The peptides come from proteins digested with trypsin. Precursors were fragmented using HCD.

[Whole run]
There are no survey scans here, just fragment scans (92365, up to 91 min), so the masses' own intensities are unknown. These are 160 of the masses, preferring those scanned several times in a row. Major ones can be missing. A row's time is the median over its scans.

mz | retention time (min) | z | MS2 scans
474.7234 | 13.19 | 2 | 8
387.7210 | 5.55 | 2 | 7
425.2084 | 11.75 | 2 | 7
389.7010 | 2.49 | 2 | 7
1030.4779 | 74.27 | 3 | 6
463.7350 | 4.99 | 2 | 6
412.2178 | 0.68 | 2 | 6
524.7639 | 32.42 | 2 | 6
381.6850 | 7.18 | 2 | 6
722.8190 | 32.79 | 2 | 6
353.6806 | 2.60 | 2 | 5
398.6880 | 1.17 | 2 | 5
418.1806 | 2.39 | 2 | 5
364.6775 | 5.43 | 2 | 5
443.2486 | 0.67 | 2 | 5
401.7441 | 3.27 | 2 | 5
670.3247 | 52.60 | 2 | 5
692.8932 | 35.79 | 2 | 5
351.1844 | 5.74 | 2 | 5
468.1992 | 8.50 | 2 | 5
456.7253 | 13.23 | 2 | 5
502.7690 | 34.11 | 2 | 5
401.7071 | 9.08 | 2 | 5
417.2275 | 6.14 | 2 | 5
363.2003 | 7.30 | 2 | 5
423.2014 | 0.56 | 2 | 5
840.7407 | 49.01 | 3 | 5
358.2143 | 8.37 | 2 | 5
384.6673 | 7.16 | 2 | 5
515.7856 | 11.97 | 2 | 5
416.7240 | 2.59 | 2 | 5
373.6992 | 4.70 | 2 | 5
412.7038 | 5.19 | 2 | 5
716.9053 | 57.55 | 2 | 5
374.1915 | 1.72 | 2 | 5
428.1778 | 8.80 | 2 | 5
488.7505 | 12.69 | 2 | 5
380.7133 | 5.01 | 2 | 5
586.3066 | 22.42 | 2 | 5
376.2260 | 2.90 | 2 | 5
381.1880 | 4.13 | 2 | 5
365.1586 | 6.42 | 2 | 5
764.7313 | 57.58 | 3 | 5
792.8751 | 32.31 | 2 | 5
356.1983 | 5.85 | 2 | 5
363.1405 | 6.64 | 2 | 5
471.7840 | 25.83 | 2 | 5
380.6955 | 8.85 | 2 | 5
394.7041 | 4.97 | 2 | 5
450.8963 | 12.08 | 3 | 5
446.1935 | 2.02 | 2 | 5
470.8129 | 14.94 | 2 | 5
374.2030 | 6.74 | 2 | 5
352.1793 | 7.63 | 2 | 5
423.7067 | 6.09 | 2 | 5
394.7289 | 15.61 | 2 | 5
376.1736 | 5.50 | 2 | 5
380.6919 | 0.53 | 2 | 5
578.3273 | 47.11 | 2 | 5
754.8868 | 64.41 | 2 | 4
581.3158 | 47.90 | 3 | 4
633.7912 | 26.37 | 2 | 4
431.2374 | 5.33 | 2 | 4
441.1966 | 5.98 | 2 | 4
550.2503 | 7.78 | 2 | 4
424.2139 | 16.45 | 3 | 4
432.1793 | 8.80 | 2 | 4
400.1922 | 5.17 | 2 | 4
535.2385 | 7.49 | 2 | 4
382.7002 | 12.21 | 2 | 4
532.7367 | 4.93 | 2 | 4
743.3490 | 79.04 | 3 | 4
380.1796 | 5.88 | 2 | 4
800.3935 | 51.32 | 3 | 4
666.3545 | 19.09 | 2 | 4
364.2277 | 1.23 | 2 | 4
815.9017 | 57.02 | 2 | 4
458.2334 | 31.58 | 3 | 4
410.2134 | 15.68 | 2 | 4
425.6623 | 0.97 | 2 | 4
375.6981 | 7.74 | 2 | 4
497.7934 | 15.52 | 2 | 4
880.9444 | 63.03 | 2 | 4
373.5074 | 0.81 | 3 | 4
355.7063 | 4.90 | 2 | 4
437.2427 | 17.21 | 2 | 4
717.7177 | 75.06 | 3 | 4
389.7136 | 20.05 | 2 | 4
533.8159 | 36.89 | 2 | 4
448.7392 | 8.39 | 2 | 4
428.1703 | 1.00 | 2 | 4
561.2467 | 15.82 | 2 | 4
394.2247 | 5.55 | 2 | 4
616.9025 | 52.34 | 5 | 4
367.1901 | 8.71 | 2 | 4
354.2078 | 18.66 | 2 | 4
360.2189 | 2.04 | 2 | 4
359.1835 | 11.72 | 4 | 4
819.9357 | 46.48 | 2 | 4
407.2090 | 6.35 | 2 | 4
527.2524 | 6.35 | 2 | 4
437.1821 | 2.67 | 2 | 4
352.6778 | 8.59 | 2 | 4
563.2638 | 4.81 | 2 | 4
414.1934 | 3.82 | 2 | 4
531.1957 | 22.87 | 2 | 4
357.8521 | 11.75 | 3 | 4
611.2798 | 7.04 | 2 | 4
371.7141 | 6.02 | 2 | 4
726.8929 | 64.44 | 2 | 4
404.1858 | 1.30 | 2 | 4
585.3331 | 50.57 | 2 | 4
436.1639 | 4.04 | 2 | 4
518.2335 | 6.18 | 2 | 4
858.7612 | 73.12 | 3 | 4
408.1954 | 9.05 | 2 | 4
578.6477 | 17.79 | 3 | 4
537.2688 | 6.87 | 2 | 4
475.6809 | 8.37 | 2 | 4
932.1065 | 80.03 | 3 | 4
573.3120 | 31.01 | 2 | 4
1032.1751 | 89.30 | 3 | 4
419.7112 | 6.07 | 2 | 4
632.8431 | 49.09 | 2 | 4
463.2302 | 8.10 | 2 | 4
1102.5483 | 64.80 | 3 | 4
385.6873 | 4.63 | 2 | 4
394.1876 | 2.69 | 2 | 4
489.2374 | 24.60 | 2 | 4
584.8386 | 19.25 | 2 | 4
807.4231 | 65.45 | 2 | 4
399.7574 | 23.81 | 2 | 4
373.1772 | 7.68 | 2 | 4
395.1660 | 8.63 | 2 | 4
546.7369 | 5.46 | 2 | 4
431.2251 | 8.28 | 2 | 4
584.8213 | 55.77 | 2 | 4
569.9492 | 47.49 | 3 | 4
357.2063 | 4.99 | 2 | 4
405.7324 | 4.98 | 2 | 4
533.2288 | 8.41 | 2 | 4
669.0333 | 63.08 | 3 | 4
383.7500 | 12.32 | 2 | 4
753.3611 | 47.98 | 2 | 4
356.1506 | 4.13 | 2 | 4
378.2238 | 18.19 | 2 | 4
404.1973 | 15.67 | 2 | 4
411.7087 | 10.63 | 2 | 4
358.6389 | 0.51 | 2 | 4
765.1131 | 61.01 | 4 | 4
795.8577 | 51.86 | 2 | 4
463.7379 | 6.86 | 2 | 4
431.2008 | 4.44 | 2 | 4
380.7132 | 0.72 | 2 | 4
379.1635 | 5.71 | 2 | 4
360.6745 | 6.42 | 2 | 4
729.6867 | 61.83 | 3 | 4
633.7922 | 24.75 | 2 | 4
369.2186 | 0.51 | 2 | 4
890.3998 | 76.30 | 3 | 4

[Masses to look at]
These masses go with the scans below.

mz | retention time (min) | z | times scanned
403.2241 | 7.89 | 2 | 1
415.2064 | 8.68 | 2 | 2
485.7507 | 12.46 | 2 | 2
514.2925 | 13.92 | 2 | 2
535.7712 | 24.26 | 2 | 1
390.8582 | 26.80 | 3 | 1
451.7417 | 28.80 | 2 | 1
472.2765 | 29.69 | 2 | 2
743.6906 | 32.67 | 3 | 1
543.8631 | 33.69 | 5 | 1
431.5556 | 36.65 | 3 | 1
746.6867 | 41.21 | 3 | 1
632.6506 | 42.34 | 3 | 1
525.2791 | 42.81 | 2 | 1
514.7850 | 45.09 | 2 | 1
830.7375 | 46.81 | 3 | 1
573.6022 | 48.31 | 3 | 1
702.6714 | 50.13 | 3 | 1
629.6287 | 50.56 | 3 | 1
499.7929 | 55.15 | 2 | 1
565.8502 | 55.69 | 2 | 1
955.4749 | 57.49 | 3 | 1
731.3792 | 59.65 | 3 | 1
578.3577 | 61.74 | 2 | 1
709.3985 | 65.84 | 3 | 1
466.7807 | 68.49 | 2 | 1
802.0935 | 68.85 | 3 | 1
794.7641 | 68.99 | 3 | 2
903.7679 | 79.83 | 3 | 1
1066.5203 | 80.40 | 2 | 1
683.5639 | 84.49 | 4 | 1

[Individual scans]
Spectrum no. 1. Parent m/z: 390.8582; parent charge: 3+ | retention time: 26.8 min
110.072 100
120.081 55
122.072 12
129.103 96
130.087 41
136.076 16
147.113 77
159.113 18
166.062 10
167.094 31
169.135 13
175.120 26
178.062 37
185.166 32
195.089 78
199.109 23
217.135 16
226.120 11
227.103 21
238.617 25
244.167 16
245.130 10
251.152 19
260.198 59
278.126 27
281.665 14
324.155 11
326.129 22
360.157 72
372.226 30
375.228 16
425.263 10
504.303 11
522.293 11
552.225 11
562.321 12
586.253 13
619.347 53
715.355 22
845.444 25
Fragment matches:
110.07 immonium H
120.08 immonium F
129.10 y1-18
130.09 y1-17
147.11 y1
260.20 y2
324.16 internal-PEP
326.13 b3
360.16 internal-PFD
375.23 y3
522.29 y4
552.23 b5
586.25 internal-PEPFD
619.35 y5
845.44 y7
Rank 1: MGHPEPFDLK
Conf.: 0.99

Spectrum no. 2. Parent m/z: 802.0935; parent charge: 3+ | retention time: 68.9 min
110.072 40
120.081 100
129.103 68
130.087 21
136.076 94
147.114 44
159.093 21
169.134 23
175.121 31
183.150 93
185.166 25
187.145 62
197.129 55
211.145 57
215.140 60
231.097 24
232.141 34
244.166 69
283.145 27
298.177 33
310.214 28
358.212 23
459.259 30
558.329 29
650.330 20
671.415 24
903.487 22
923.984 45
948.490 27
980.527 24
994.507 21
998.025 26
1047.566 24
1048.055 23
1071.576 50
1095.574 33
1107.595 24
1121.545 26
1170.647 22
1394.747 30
Fragment matches:
129.10 y1-18
130.09 y1-17
147.11 y1
187.15 a2
197.13 b2-18
215.14 b2
231.10 internal-TE
244.17 y2
298.18 b3-18
358.21 y3
459.26 y4
558.33 y5
671.42 y6
923.98 y17^2+
980.53 y18^2+
1071.58 y10
1095.57 y20^2+
1121.55 b10
1170.65 y11
1394.75 y13-17
Rank 1: LTTEIGEQVQIVGDDLLVTNPK with a sodium ion in place of a proton (+21.982 Da); the site is not settled
Conf.: 0.90

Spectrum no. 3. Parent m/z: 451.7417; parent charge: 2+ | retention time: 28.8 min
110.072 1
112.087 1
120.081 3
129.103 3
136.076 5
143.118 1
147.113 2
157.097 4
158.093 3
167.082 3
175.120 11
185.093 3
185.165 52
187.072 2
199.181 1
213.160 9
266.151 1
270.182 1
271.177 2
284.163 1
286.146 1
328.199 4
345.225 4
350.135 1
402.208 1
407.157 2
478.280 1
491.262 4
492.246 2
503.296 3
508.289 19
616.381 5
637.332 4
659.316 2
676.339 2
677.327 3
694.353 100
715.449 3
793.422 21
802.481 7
Fragment matches:
112.09 immonium R-17
158.09 y1-17
175.12 y1
271.18 y2-17
328.20 y3-17
345.23 y3
503.30 y5
616.38 y6
Rank 1: [+42.0106]-M[+15.9949]PISAGIR
Conf.: 0.80
Other candidates: none of these, probability 0.20

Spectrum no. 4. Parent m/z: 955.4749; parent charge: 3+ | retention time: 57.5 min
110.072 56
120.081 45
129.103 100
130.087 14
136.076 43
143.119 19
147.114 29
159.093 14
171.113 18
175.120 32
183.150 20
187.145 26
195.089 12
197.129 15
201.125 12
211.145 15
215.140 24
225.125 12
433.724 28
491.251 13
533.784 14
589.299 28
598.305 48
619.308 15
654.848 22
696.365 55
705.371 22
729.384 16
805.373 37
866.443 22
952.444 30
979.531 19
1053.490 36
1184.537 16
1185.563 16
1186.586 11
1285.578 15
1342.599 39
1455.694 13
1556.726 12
Fragment matches:
110.07 immonium H
120.08 immonium F
129.10 y1-18
130.09 y1-17
143.12 internal-LG-28
147.11 y1
171.11 internal-LG
187.15 internal-IT-28
197.13 internal-IT-18
201.13 internal-IS
215.14 internal-IT
433.72 b8^2+
491.25 y4
533.78 b10^2+
589.30 b11-18^2+
598.31 b11^2+
619.31 y5
654.85 b12^2+
696.37 b13-18^2+
705.37 b13^2+
729.38 b7
805.37 y7
866.44 b8
952.44 y8
979.53 b9
1053.49 y9
1184.54 y10
1285.58 y11
1342.60 y12
1455.69 y13
1556.73 y14
Rank 1: KLGDSDLHISEITIGTMTFGEQNTEK
Conf.: 0.99

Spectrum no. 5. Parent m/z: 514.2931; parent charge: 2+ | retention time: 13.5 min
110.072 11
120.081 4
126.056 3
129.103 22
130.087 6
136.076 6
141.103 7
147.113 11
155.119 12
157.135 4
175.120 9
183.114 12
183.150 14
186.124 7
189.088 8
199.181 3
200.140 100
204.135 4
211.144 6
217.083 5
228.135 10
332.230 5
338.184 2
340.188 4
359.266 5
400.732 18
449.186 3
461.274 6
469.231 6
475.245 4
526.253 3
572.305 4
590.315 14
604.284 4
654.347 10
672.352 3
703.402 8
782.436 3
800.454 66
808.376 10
Fragment matches:
129.10 y1-18
130.09 y1-17
147.11 y1
183.15 internal-IP-28
186.12 internal-GK
200.14 a2
211.14 internal-IP
228.14 b2
332.23 y3
340.19 internal-PIE
400.73 y7^2+
461.27 y4
469.23 internal-PIEE
526.25 internal-PIEEG
572.31 y5-18
590.32 y5
654.35 internal-PIEEGK
703.40 y6
800.45 y7
Rank 1: NIPIEEGKK
Conf.: 0.70
Other candidates: NIPLEEGKK, probability 0.30
The I/L forms fit the peaks equally well.

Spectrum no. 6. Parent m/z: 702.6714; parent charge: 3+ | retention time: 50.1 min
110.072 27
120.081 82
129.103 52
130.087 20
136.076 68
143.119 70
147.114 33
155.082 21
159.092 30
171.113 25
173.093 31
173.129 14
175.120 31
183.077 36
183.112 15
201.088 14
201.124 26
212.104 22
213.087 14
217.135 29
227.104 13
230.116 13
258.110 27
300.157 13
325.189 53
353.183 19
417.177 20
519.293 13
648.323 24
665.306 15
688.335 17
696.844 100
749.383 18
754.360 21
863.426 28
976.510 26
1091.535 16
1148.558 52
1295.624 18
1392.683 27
Fragment matches:
120.08 immonium F
129.10 y1-18
130.09 y1-17
143.12 internal-GI-28
147.11 y1
171.11 internal-GI
173.09 a2
183.08 b2-18
201.09 b2
213.09 internal-DP
230.12 a3
258.11 b3
300.16 internal-GIE
353.18 b4-18
417.18 internal-DPFG
519.29 y4
688.34 y12-17^2+
696.84 y12^2+
749.38 y6
754.36 y13^2+
863.43 y7
976.51 y8
1091.54 y9
1148.56 y10
1295.62 y11
1392.68 y12
Rank 1: EAGIEVDPFGDLNTESERK
Conf.: 0.99

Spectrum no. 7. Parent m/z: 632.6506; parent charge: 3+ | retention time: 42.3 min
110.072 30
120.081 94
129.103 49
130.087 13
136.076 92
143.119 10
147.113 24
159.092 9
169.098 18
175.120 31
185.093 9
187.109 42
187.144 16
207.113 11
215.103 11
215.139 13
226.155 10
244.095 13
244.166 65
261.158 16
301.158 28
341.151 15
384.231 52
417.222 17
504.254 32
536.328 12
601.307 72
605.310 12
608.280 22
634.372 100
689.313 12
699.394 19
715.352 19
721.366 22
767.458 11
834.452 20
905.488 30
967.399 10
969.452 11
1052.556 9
Fragment matches:
110.07 immonium H
120.08 immonium F
175.12 y1
185.09 internal-PS
187.11 a2
215.10 b2
244.10 internal-EN
301.16 y6^2+
417.22 y4
504.25 y5
601.31 y6
608.28 b6
715.35 y7
721.37 b7
834.45 b8
905.49 b9
1052.56 b10
Rank 1: DVANAHILAFENPSANGR
Conf.: 0.99
Likely interfering peptide: KFFIYVQDYNESDPK, 3+, precursor 631.64. Ions: y1 147.11, y2 244.17, b4 536.33, y6 689.31, b5 699.39, y8 967.40

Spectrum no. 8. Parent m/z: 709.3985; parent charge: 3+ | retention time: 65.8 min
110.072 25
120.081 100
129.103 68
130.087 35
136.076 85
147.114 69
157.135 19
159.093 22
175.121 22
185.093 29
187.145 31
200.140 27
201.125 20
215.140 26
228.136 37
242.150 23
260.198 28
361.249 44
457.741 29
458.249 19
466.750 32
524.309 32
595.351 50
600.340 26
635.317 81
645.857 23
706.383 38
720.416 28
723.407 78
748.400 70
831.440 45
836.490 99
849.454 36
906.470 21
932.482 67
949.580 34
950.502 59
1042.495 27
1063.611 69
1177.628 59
Fragment matches:
129.10 y1-18
130.09 y1-17
136.08 immonium Y
147.11 y1
187.15 internal-IT-28
200.14 internal-LN-28
215.14 internal-IT
228.14 internal-LN
242.15 internal-LQ
260.20 y2
361.25 y3
466.75 b8-18^2+
524.31 y4
595.35 y5
635.32 b5
645.86 b11^2+
706.38 y6-17
723.41 y6
748.40 b6
831.44 b7-18
836.49 y7
849.45 b7
932.48 b8-18
949.58 y8
950.50 b8
1063.61 y9
1177.63 b10
Rank 1: LRDSYITTLNLLQAYTLK
Conf.: 0.99

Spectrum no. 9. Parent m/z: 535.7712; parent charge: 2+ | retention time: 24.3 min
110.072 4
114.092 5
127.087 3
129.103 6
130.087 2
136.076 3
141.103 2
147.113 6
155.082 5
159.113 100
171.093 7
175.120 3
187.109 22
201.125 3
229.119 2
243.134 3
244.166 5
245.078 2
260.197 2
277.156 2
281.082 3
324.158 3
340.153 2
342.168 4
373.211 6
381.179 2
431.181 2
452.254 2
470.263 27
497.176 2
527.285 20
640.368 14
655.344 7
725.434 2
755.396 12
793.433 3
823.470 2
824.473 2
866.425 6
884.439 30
Fragment matches:
127.09 internal-GP-28
129.10 y1-18
130.09 y1-17
147.11 y1
155.08 internal-GP
159.11 a2
187.11 b2
201.13 internal-VE-28
229.12 internal-VE
245.08 internal-ED
324.16 internal-PPE
373.21 y3
381.18 internal-GPPE
431.18 b4
452.25 y4-18
470.26 y4
527.29 y5
640.37 y6
755.40 y7
866.43 y8-18
884.44 y8
Rank 1: SVEDLGPPEK
Conf.: 0.99

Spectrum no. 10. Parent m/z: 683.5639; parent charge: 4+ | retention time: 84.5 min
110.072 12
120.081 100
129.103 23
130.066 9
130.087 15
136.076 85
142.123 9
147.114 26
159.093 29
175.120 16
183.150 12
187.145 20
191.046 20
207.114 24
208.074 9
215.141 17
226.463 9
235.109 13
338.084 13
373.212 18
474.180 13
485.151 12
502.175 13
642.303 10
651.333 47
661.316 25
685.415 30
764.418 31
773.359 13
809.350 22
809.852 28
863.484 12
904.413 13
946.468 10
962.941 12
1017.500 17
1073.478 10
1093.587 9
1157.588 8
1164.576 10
Fragment matches:
120.08 immonium F
129.10 y1-18
130.07 y2-17^2+
130.09 y1-17
136.08 immonium Y
147.11 y1
159.09 immonium W
187.15 a2
215.14 b2
373.21 b4
661.32 y7
904.41 y9
962.94 y18^2+
1017.50 y10
Rank 1: LTGTDVGYPGGLWFDPLGWGSGSPEK, carrying a calcium ion in place of two protons (+37.947 Da) at an undetermined site
Conf.: 0.40
Other candidates: none of these, probability 0.60

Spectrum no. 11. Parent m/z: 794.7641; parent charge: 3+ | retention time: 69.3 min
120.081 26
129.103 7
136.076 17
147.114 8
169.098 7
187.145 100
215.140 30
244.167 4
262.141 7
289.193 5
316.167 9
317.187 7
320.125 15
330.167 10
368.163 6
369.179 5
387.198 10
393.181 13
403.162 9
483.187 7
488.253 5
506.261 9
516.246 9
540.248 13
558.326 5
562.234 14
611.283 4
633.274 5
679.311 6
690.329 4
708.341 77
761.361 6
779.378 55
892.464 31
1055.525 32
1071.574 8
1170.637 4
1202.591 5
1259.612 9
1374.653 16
Relative to scan 2, the neutral mass is about 21.99 Da lighter. The peaks in common include scan 2's b2, y1, y2, y5, y10 and y11.
Fragment matches:
129.10 y1-18
147.11 y1
187.15 a2
215.14 b2
244.17 y2
558.33 y5
1071.57 y10
1170.64 y11
Rank 1: LTTEIGEQVQIVGDDLLVTNPK
Conf.: 0.90

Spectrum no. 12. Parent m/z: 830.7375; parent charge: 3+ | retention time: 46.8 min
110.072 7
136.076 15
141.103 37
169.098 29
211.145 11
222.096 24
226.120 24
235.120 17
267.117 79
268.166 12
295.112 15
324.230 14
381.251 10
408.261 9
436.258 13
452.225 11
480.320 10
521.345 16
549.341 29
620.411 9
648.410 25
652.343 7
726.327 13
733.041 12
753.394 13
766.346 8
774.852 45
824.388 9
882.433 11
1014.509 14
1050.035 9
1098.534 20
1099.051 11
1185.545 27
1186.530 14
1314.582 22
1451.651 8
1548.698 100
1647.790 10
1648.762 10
Fragment matches:
110.07 immonium H
136.08 immonium Y
141.10 internal-PA-28
169.10 internal-PA
211.15 internal-PL
226.12 internal-PAG
235.12 internal-PH
267.12 a2
268.17 internal-GPL
295.11 b2
324.23 internal-PLL
381.25 internal-GPLL
436.26 internal-PAGPL
452.23 y4
549.34 internal-PAGPLL
652.34 y6
726.33 y13^2+
753.39 y7
766.35 y14-17^2+
774.85 y14^2+
824.39 y15^2+
882.43 y8
1014.51 y19^2+
1050.04 y20^2+
1185.55 y11
1314.58 y12
1451.65 y13
1548.70 y14
Rank 1: MYPAGPLLVPHESSEETTVGGYR
Conf.: 0.99

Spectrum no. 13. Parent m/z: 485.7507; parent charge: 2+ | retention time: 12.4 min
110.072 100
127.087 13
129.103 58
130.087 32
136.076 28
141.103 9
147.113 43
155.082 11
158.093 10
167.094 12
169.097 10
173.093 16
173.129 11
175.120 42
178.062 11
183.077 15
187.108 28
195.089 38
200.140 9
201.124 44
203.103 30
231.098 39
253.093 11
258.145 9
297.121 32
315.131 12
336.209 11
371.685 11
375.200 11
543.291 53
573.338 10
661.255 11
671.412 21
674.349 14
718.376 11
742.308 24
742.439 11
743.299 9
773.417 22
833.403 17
Fragment matches:
129.10 y1-18
130.09 y1-17
147.11 y1
173.09 a2
183.08 b2-18
297.12 b3-18
315.13 b3
375.20 y4
543.29 y6
Rank 1: EANLPAGGNK
Conf.: 0.90

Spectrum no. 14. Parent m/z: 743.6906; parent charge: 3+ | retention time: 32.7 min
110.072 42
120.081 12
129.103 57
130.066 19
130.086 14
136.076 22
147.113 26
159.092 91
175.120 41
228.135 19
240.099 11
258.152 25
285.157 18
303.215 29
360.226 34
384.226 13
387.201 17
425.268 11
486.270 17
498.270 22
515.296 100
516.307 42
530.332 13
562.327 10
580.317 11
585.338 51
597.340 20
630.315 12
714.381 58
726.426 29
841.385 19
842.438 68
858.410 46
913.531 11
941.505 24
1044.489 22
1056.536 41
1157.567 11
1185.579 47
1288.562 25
Fragment matches:
129.10 y1-18
130.09 y1-17
147.11 y1
159.09 immonium W
228.14 internal-QV
303.22 y2
486.27 b4
498.27 y4-17
515.30 y4
585.34 b5
714.38 b6
841.39 y7-17
842.44 b7
858.41 y7
941.51 b8
1044.49 y8
1056.54 b9
1185.58 b10
1288.56 y10
Rank 1: TRDIVEQVDEWNNDPDRK
Conf.: 0.99

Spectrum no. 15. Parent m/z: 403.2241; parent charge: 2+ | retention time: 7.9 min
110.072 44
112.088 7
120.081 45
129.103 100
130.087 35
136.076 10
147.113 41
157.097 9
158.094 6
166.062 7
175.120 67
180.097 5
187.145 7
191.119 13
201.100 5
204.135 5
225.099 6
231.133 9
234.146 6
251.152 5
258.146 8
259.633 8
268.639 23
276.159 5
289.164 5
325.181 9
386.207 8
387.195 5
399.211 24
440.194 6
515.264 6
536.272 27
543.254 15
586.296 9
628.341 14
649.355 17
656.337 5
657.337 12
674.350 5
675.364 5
Fragment matches:
110.07 immonium H
112.09 immonium R-17
129.10 a2
157.10 b2
158.09 y1-17
175.12 y1
225.10 internal-HS
251.15 internal-LH
259.63 y4-18^2+
268.64 y4^2+
325.18 y5^2+
399.21 y3
536.27 y4
649.36 y5
Rank 1: GVLHSHR
Conf.: 0.60
Other candidates: none of these, probability 0.40

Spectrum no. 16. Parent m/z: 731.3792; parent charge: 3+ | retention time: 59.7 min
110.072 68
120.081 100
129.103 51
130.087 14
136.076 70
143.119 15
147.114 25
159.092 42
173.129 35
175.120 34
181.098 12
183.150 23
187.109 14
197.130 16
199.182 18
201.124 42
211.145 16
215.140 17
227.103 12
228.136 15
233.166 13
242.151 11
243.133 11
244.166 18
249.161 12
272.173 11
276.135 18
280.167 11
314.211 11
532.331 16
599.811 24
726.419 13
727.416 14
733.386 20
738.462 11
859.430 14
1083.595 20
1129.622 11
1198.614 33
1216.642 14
Fragment matches:
120.08 immonium F
136.08 immonium Y
173.13 a2
175.12 y1
201.12 b2
215.14 internal-IE-28
227.10 internal-PE
242.15 internal-QI
243.13 internal-IE
272.17 y2
276.14 internal-FQ
314.21 b3
599.81 y10^2+
859.43 y7
1198.61 y10
Rank 1: SLLFQIEYPEIEDNTKPR
Conf.: 0.90

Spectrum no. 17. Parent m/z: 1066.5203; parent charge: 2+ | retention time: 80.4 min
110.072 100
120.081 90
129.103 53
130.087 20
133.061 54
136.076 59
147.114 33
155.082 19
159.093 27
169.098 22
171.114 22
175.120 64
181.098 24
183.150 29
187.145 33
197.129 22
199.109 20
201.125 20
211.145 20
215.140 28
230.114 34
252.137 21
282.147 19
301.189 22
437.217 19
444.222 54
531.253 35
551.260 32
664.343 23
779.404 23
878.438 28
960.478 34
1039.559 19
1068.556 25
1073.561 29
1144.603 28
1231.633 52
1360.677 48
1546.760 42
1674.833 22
Fragment matches:
159.09 immonium W
171.11 a2
175.12 y1
181.10 b2-18
199.11 b2
230.11 internal-TGA
282.15 b3-18
444.22 y4
531.25 y5
960.48 y9
1073.56 y10
1144.60 y11
1231.63 y12
1360.68 y13
1546.76 y14
1674.83 y16
Rank 1: PTTGTGAWESALTNTLSPGDR
Conf.: 0.99

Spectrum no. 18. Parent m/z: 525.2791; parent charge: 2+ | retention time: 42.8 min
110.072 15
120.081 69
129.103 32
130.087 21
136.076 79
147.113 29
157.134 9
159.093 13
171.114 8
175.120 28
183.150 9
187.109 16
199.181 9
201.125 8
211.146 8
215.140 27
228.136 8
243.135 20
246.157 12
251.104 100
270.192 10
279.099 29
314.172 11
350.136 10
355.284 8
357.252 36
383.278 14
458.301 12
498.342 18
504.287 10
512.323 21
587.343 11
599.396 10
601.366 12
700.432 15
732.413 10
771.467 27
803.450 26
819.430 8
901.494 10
Fragment matches:
129.10 y1-18
130.09 y1-17
136.08 immonium Y
147.11 y1
183.15 internal-PL-28
211.15 internal-PL
215.14 internal-IE-28
243.14 internal-IE
251.10 a2
279.10 b2
314.17 internal-AIE
350.14 b3
357.25 y3
458.30 y4
587.34 y5
700.43 y6
771.47 y7
Rank 1: DYAIETPLK
Conf.: 0.99

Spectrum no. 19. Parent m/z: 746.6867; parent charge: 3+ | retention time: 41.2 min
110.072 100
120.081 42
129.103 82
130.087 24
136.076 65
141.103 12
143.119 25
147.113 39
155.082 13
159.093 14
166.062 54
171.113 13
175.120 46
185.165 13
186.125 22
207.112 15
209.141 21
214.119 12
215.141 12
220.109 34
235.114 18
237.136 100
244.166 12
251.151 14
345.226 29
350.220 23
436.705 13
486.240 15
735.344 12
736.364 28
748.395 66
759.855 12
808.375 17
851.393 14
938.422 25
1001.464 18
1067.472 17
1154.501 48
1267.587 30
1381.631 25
Fragment matches:
110.07 immonium H
120.08 immonium F
143.12 internal-LG-28
171.11 internal-LG
175.12 y1
209.14 a2
237.14 b2
251.15 internal-HL
345.23 y3
350.22 b3
486.24 b9^2+
736.36 y6
759.86 y13^2+
808.38 y14^2+
851.39 y7
938.42 y8
1001.46 y18^2+
1067.47 y9
1154.50 y10
1267.59 y11
1381.63 y12
Rank 1: VHLGDTPHNLSESDFEDLGR
Conf.: 0.99

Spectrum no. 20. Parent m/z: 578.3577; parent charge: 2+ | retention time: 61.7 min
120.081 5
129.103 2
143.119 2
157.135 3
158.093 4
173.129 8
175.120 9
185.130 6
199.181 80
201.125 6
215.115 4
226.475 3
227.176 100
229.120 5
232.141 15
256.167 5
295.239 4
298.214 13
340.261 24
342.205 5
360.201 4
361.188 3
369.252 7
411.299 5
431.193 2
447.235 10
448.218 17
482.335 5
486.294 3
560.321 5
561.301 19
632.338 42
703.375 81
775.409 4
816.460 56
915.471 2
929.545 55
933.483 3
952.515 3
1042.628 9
Fragment matches:
157.14 internal-LA-28
158.09 y1-17
173.13 internal-LS-28
175.12 y1
185.13 internal-LA
199.18 a2
201.13 internal-LS
215.12 y2-17
227.18 b2
232.14 y2
256.17 internal-LAA
298.21 internal-LLA
340.26 b3
361.19 y3
369.25 internal-LLAA
411.30 internal-LLLA
431.19 y4-17
448.22 y4
561.30 y5
632.34 y6
703.38 y7
816.46 y8
929.55 y9
1042.63 y10
Rank 1: ILLLAALSEGR
Conf.: 0.99

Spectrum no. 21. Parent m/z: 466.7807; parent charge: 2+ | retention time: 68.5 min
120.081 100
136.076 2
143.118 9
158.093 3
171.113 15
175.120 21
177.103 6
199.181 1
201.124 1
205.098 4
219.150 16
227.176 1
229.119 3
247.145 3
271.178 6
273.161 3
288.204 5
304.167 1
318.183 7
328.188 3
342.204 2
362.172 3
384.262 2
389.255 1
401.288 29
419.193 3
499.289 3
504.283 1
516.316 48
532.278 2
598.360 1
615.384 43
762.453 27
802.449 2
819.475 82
Fragment matches:
120.08 immonium F
143.12 a2
158.09 y1-17
171.11 b2
175.12 y1
177.10 internal-GF-28
199.18 internal-LL-28
201.12 internal-DL-28
205.10 internal-GF
219.15 internal-FV-28
227.18 internal-LL
229.12 internal-DL
247.15 internal-FV
271.18 y2-17
288.20 y2
304.17 internal-GFV
318.18 b3
328.19 internal-VDL
342.20 internal-DLL
362.17 internal-FVD
384.26 y3-17
401.29 y3
419.19 internal-GFVD
499.29 y4-17
504.28 a5
516.32 y4
532.28 b5
598.36 y5-17
615.38 y5
762.45 y6
802.45 y7-17
819.48 y7
Rank 1: LGFVDLLR
Conf.: 0.99

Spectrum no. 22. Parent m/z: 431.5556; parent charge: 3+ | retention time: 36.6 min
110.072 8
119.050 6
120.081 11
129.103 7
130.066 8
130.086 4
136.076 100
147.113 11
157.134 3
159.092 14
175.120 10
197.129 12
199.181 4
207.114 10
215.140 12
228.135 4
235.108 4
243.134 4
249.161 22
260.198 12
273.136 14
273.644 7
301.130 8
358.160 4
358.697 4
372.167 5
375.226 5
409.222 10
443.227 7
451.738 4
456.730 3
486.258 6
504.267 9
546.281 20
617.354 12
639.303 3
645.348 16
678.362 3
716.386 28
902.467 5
Fragment matches:
110.07 immonium H
120.08 immonium F
136.08 immonium Y
159.09 immonium W
175.12 y1
207.11 internal-SF-28
228.14 internal-LN
235.11 internal-SF
249.16 a2
273.14 internal-NW-28
273.64 y4^2+
301.13 internal-NW
358.70 y6^2+
372.17 internal-NWA
409.22 y3
443.23 y7-17^2+
451.74 y7^2+
546.28 y4
645.35 y5
716.39 y6
902.47 y7
Rank 1: YLNWAVHSFR
Conf.: 0.99

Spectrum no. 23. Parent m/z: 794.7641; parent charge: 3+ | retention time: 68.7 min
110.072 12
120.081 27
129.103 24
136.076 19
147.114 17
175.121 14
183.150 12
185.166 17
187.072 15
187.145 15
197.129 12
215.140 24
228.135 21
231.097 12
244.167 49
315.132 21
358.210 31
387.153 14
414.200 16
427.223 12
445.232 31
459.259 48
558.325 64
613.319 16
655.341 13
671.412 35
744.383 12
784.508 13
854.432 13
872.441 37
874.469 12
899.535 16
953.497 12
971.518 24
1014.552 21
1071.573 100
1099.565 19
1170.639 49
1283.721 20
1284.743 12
The same precursor as scan 11. The peaks in common include scan 11's b2, y1, y2, y5, y10 and y11.
Fragment matches:
129.10 y1-18
147.11 y1
187.07 internal-GE
187.15 a2
197.13 b2-18
215.14 b2
228.14 internal-QV
231.10 internal-TE
244.17 y2
315.13 internal-GEQ
358.21 y3
387.15 internal-VGDD
414.20 internal-GEQV
427.22 b4-18
445.23 b4
459.26 y4
558.33 y5
671.41 y6
744.38 b7
854.43 b8-18
872.44 b8
953.50 b9-18
971.52 b9
1014.55 y9
1071.57 y10
1099.57 b10
1170.64 y11
1283.72 y12
Rank 1: LTTEIGEQVQIVGDDLLVTNPK
Conf.: 0.99

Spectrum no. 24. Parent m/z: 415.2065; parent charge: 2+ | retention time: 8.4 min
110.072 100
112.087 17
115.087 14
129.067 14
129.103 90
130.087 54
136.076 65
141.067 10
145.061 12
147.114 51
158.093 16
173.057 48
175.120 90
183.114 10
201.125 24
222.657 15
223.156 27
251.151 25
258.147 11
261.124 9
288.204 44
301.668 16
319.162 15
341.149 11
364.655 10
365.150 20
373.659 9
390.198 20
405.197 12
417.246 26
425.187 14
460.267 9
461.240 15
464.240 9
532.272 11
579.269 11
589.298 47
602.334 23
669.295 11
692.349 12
Fragment matches:
110.07 immonium H
129.10 y1-18
130.09 y1-17
147.11 y1
223.16 a2
251.15 b2
258.15 y2-18
464.24 y4
579.27 y5
692.35 y6
Rank 1: HLDTSEK
Conf.: 0.99

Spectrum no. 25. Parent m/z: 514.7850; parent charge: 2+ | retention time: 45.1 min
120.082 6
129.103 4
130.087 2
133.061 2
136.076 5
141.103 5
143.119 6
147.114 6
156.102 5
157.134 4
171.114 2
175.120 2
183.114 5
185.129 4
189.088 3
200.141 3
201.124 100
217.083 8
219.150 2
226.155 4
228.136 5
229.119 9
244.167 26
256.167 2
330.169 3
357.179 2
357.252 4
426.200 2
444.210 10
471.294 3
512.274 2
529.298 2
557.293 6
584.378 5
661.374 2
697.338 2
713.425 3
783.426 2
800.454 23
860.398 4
Fragment matches:
129.10 y1-18
130.09 y1-17
147.11 y1
189.09 internal-SE-28
200.14 internal-LN-28
201.12 a2
217.08 internal-SE
226.16 y2-18
228.14 internal-LN
229.12 b2
244.17 y2
330.17 internal-ISE
357.18 internal-ELN
357.25 y3
444.21 internal-SELN
471.29 y4
584.38 y5
713.43 y6
783.43 y7-17
800.45 y7
Rank 1: DISELNLPK
Conf.: 0.99

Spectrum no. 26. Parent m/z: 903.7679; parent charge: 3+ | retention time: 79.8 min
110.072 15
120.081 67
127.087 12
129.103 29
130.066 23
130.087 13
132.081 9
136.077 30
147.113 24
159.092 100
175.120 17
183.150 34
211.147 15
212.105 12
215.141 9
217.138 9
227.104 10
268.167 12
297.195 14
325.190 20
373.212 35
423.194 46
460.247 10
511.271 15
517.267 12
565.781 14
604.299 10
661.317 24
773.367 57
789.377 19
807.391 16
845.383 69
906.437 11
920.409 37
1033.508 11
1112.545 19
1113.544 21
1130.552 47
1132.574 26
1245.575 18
Fragment matches:
120.08 immonium F
129.10 y1-18
130.07 y2-17^2+
130.09 y1-17
136.08 immonium Y
147.11 y1
159.09 immonium W
183.15 internal-PL-28
211.15 internal-PL
212.11 internal-PGG
215.14 b2
227.10 internal-PE
268.17 internal-PLG
325.19 internal-PGGL
373.21 b4
423.19 y8-18^2+
460.25 y4
511.27 internal-PGGLW
517.27 y5
565.78 y11^2+
604.30 y6
661.32 y7
789.38 b8-18
807.39 b8
845.38 y8-18
920.41 y9
1033.51 y10
1112.55 y11-18
1113.54 b12-18
1130.55 y11
1245.58 y12
Rank 1: LTGTDVGYPGGLWFDPLGW[+15.9949]GSGSPEK
Conf.: 0.40
Other candidates: none of these, probability 0.60

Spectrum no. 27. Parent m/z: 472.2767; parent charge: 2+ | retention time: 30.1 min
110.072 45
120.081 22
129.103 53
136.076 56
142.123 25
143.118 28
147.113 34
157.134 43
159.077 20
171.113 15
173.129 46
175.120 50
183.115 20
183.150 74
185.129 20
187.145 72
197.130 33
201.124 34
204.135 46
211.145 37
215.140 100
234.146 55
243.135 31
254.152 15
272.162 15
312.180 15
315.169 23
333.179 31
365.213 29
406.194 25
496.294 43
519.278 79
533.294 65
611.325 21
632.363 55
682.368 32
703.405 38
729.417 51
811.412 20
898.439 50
Fragment matches:
129.10 y1-18
147.11 y1
187.15 a2
197.13 b2-18
215.14 b2
234.15 y2
365.21 y7^2+
406.19 y4
519.28 y5
632.36 y6
729.42 y7
Rank 1: LTPILGDSK
Conf.: 0.99

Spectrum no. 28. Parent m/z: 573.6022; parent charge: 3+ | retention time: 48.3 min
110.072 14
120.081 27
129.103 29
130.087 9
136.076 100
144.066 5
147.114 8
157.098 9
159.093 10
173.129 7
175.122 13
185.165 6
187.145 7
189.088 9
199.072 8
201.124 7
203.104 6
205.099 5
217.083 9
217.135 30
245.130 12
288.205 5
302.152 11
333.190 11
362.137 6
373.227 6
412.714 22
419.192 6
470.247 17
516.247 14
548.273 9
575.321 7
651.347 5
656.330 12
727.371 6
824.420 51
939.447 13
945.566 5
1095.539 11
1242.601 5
Fragment matches:
110.07 immonium H
120.08 immonium F
129.10 internal-GV-28
136.08 immonium Y
157.10 internal-GV
159.09 immonium W
175.12 y1
189.09 a2
199.07 b2-18
205.10 internal-FG
217.08 b2
217.14 internal-PF-28
245.13 internal-PF
302.15 internal-PFG
333.19 y3
362.14 b3-18
412.71 y7^2+
419.19 internal-FGVD
470.25 y4
516.25 internal-PFGVD
548.27 y10^2+
656.33 y5
727.37 y6
824.42 y7
939.45 y8
1095.54 y10
1242.60 y11
Rank 1: DTYPFGVDPAWHGTR
Conf.: 0.99

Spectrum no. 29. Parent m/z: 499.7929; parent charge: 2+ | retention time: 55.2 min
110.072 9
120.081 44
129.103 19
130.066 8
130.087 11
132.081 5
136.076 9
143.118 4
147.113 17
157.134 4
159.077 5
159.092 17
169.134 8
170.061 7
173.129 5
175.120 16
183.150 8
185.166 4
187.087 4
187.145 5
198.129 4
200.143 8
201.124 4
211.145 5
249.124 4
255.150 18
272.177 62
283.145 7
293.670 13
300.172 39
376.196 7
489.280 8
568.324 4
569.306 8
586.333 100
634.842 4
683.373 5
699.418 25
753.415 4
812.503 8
Fragment matches:
159.09 immonium W
175.12 y1
183.15 internal-IP-28
211.15 internal-IP
272.18 a2
293.67 y6^2+
300.17 b2
376.20 y4
489.28 y5
568.32 y6-18
569.31 y6-17
586.33 y6
699.42 y7
812.50 y8
Rank 1: WLIPLGSGR
Conf.: 0.99

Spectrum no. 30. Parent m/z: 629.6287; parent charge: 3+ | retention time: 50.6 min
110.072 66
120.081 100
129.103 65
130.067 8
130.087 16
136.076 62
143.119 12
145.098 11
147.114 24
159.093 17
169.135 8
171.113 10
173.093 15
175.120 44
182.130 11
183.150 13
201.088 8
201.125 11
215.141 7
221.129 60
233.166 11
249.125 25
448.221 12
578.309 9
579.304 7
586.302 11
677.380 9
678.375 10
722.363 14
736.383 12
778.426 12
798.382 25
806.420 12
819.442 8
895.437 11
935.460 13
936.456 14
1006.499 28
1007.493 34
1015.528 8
Fragment matches:
110.07 immonium H
120.08 immonium F
136.08 immonium Y
175.12 y1
448.22 y7^2+
586.30 y4
798.38 y6
895.44 y7
Rank 1: QTHFDLYSPPDFYTR
Conf.: 0.90

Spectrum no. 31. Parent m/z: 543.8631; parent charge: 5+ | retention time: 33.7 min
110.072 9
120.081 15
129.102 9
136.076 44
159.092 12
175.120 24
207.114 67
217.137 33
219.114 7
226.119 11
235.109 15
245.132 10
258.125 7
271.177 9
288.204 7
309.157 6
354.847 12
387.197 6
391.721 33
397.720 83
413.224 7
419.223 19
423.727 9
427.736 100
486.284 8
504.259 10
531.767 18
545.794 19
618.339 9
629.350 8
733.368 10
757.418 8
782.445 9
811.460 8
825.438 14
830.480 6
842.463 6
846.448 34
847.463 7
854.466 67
Fragment matches: nothing assigned
Rank 1: not identified

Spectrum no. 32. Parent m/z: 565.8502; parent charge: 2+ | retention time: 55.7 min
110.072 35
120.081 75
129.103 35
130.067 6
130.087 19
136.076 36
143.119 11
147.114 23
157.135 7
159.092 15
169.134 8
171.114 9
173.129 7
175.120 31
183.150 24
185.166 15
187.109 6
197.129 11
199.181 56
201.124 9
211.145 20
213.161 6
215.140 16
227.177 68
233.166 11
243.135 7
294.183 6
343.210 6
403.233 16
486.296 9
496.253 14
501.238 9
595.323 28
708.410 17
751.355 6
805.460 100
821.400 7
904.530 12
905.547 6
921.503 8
Fragment matches:
136.08 immonium Y
169.13 internal-VP-28
175.12 y1
183.15 internal-PL-28
185.17 internal-LV-28
187.11 internal-VS
197.13 internal-VP
199.18 a2
211.15 internal-PL
213.16 internal-LV
227.18 b2
403.23 y7^2+
496.25 y4
595.32 y5
708.41 y6
805.46 y7
904.53 y8
Rank 1: LLVPLVSAYR
Conf.: 0.99

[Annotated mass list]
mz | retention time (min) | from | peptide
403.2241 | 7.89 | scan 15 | GVLHSHR (uncertain)
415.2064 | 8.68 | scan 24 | HLDTSEK
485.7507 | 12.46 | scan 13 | EANLPAGGNK
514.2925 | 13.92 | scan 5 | NIPIEEGKK (I or L uncertain)
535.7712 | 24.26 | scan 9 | SVEDLGPPEK
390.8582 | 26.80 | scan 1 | MGHPEPFDLK
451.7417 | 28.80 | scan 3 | [+42.0106]-M[+15.9949]PISAGIR (uncertain)
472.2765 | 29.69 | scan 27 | LTPILGDSK
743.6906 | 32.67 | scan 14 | TRDIVEQVDEWNNDPDRK
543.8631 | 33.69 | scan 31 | unknown
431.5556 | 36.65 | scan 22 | YLNWAVHSFR
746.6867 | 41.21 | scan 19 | VHLGDTPHNLSESDFEDLGR
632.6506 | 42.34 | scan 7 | DVANAHILAFENPSANGR
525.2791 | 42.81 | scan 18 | DYAIETPLK
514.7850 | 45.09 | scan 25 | DISELNLPK
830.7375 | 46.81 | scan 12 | MYPAGPLLVPHESSEETTVGGYR
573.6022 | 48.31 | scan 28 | DTYPFGVDPAWHGTR
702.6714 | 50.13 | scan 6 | EAGIEVDPFGDLNTESERK
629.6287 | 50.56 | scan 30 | QTHFDLYSPPDFYTR
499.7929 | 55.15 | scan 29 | WLIPLGSGR
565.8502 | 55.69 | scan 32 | LLVPLVSAYR
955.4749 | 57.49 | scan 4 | KLGDSDLHISEITIGTMTFGEQNTEK
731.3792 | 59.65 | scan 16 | SLLFQIEYPEIEDNTKPR
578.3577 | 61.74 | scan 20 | ILLLAALSEGR
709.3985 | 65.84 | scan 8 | LRDSYITTLNLLQAYTLK
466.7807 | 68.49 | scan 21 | LGFVDLLR
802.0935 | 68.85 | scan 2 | LTTEIGEQVQIVGDDLLVTNPK with a sodium ion in place of a proton (+21.982 Da); the site is not settled
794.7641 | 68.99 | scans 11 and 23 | LTTEIGEQVQIVGDDLLVTNPK
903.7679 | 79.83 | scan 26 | LTGTDVGYPGGLWFDPLGW[+15.9949]GSGSPEK (only a guess)
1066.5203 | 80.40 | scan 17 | PTTGTGAWESALTNTLSPGDR
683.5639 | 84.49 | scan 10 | LTGTDVGYPGGLWFDPLGWGSGSPEK plus a calcium ion in place of two protons (+37.947 Da), site not determined (only a guess)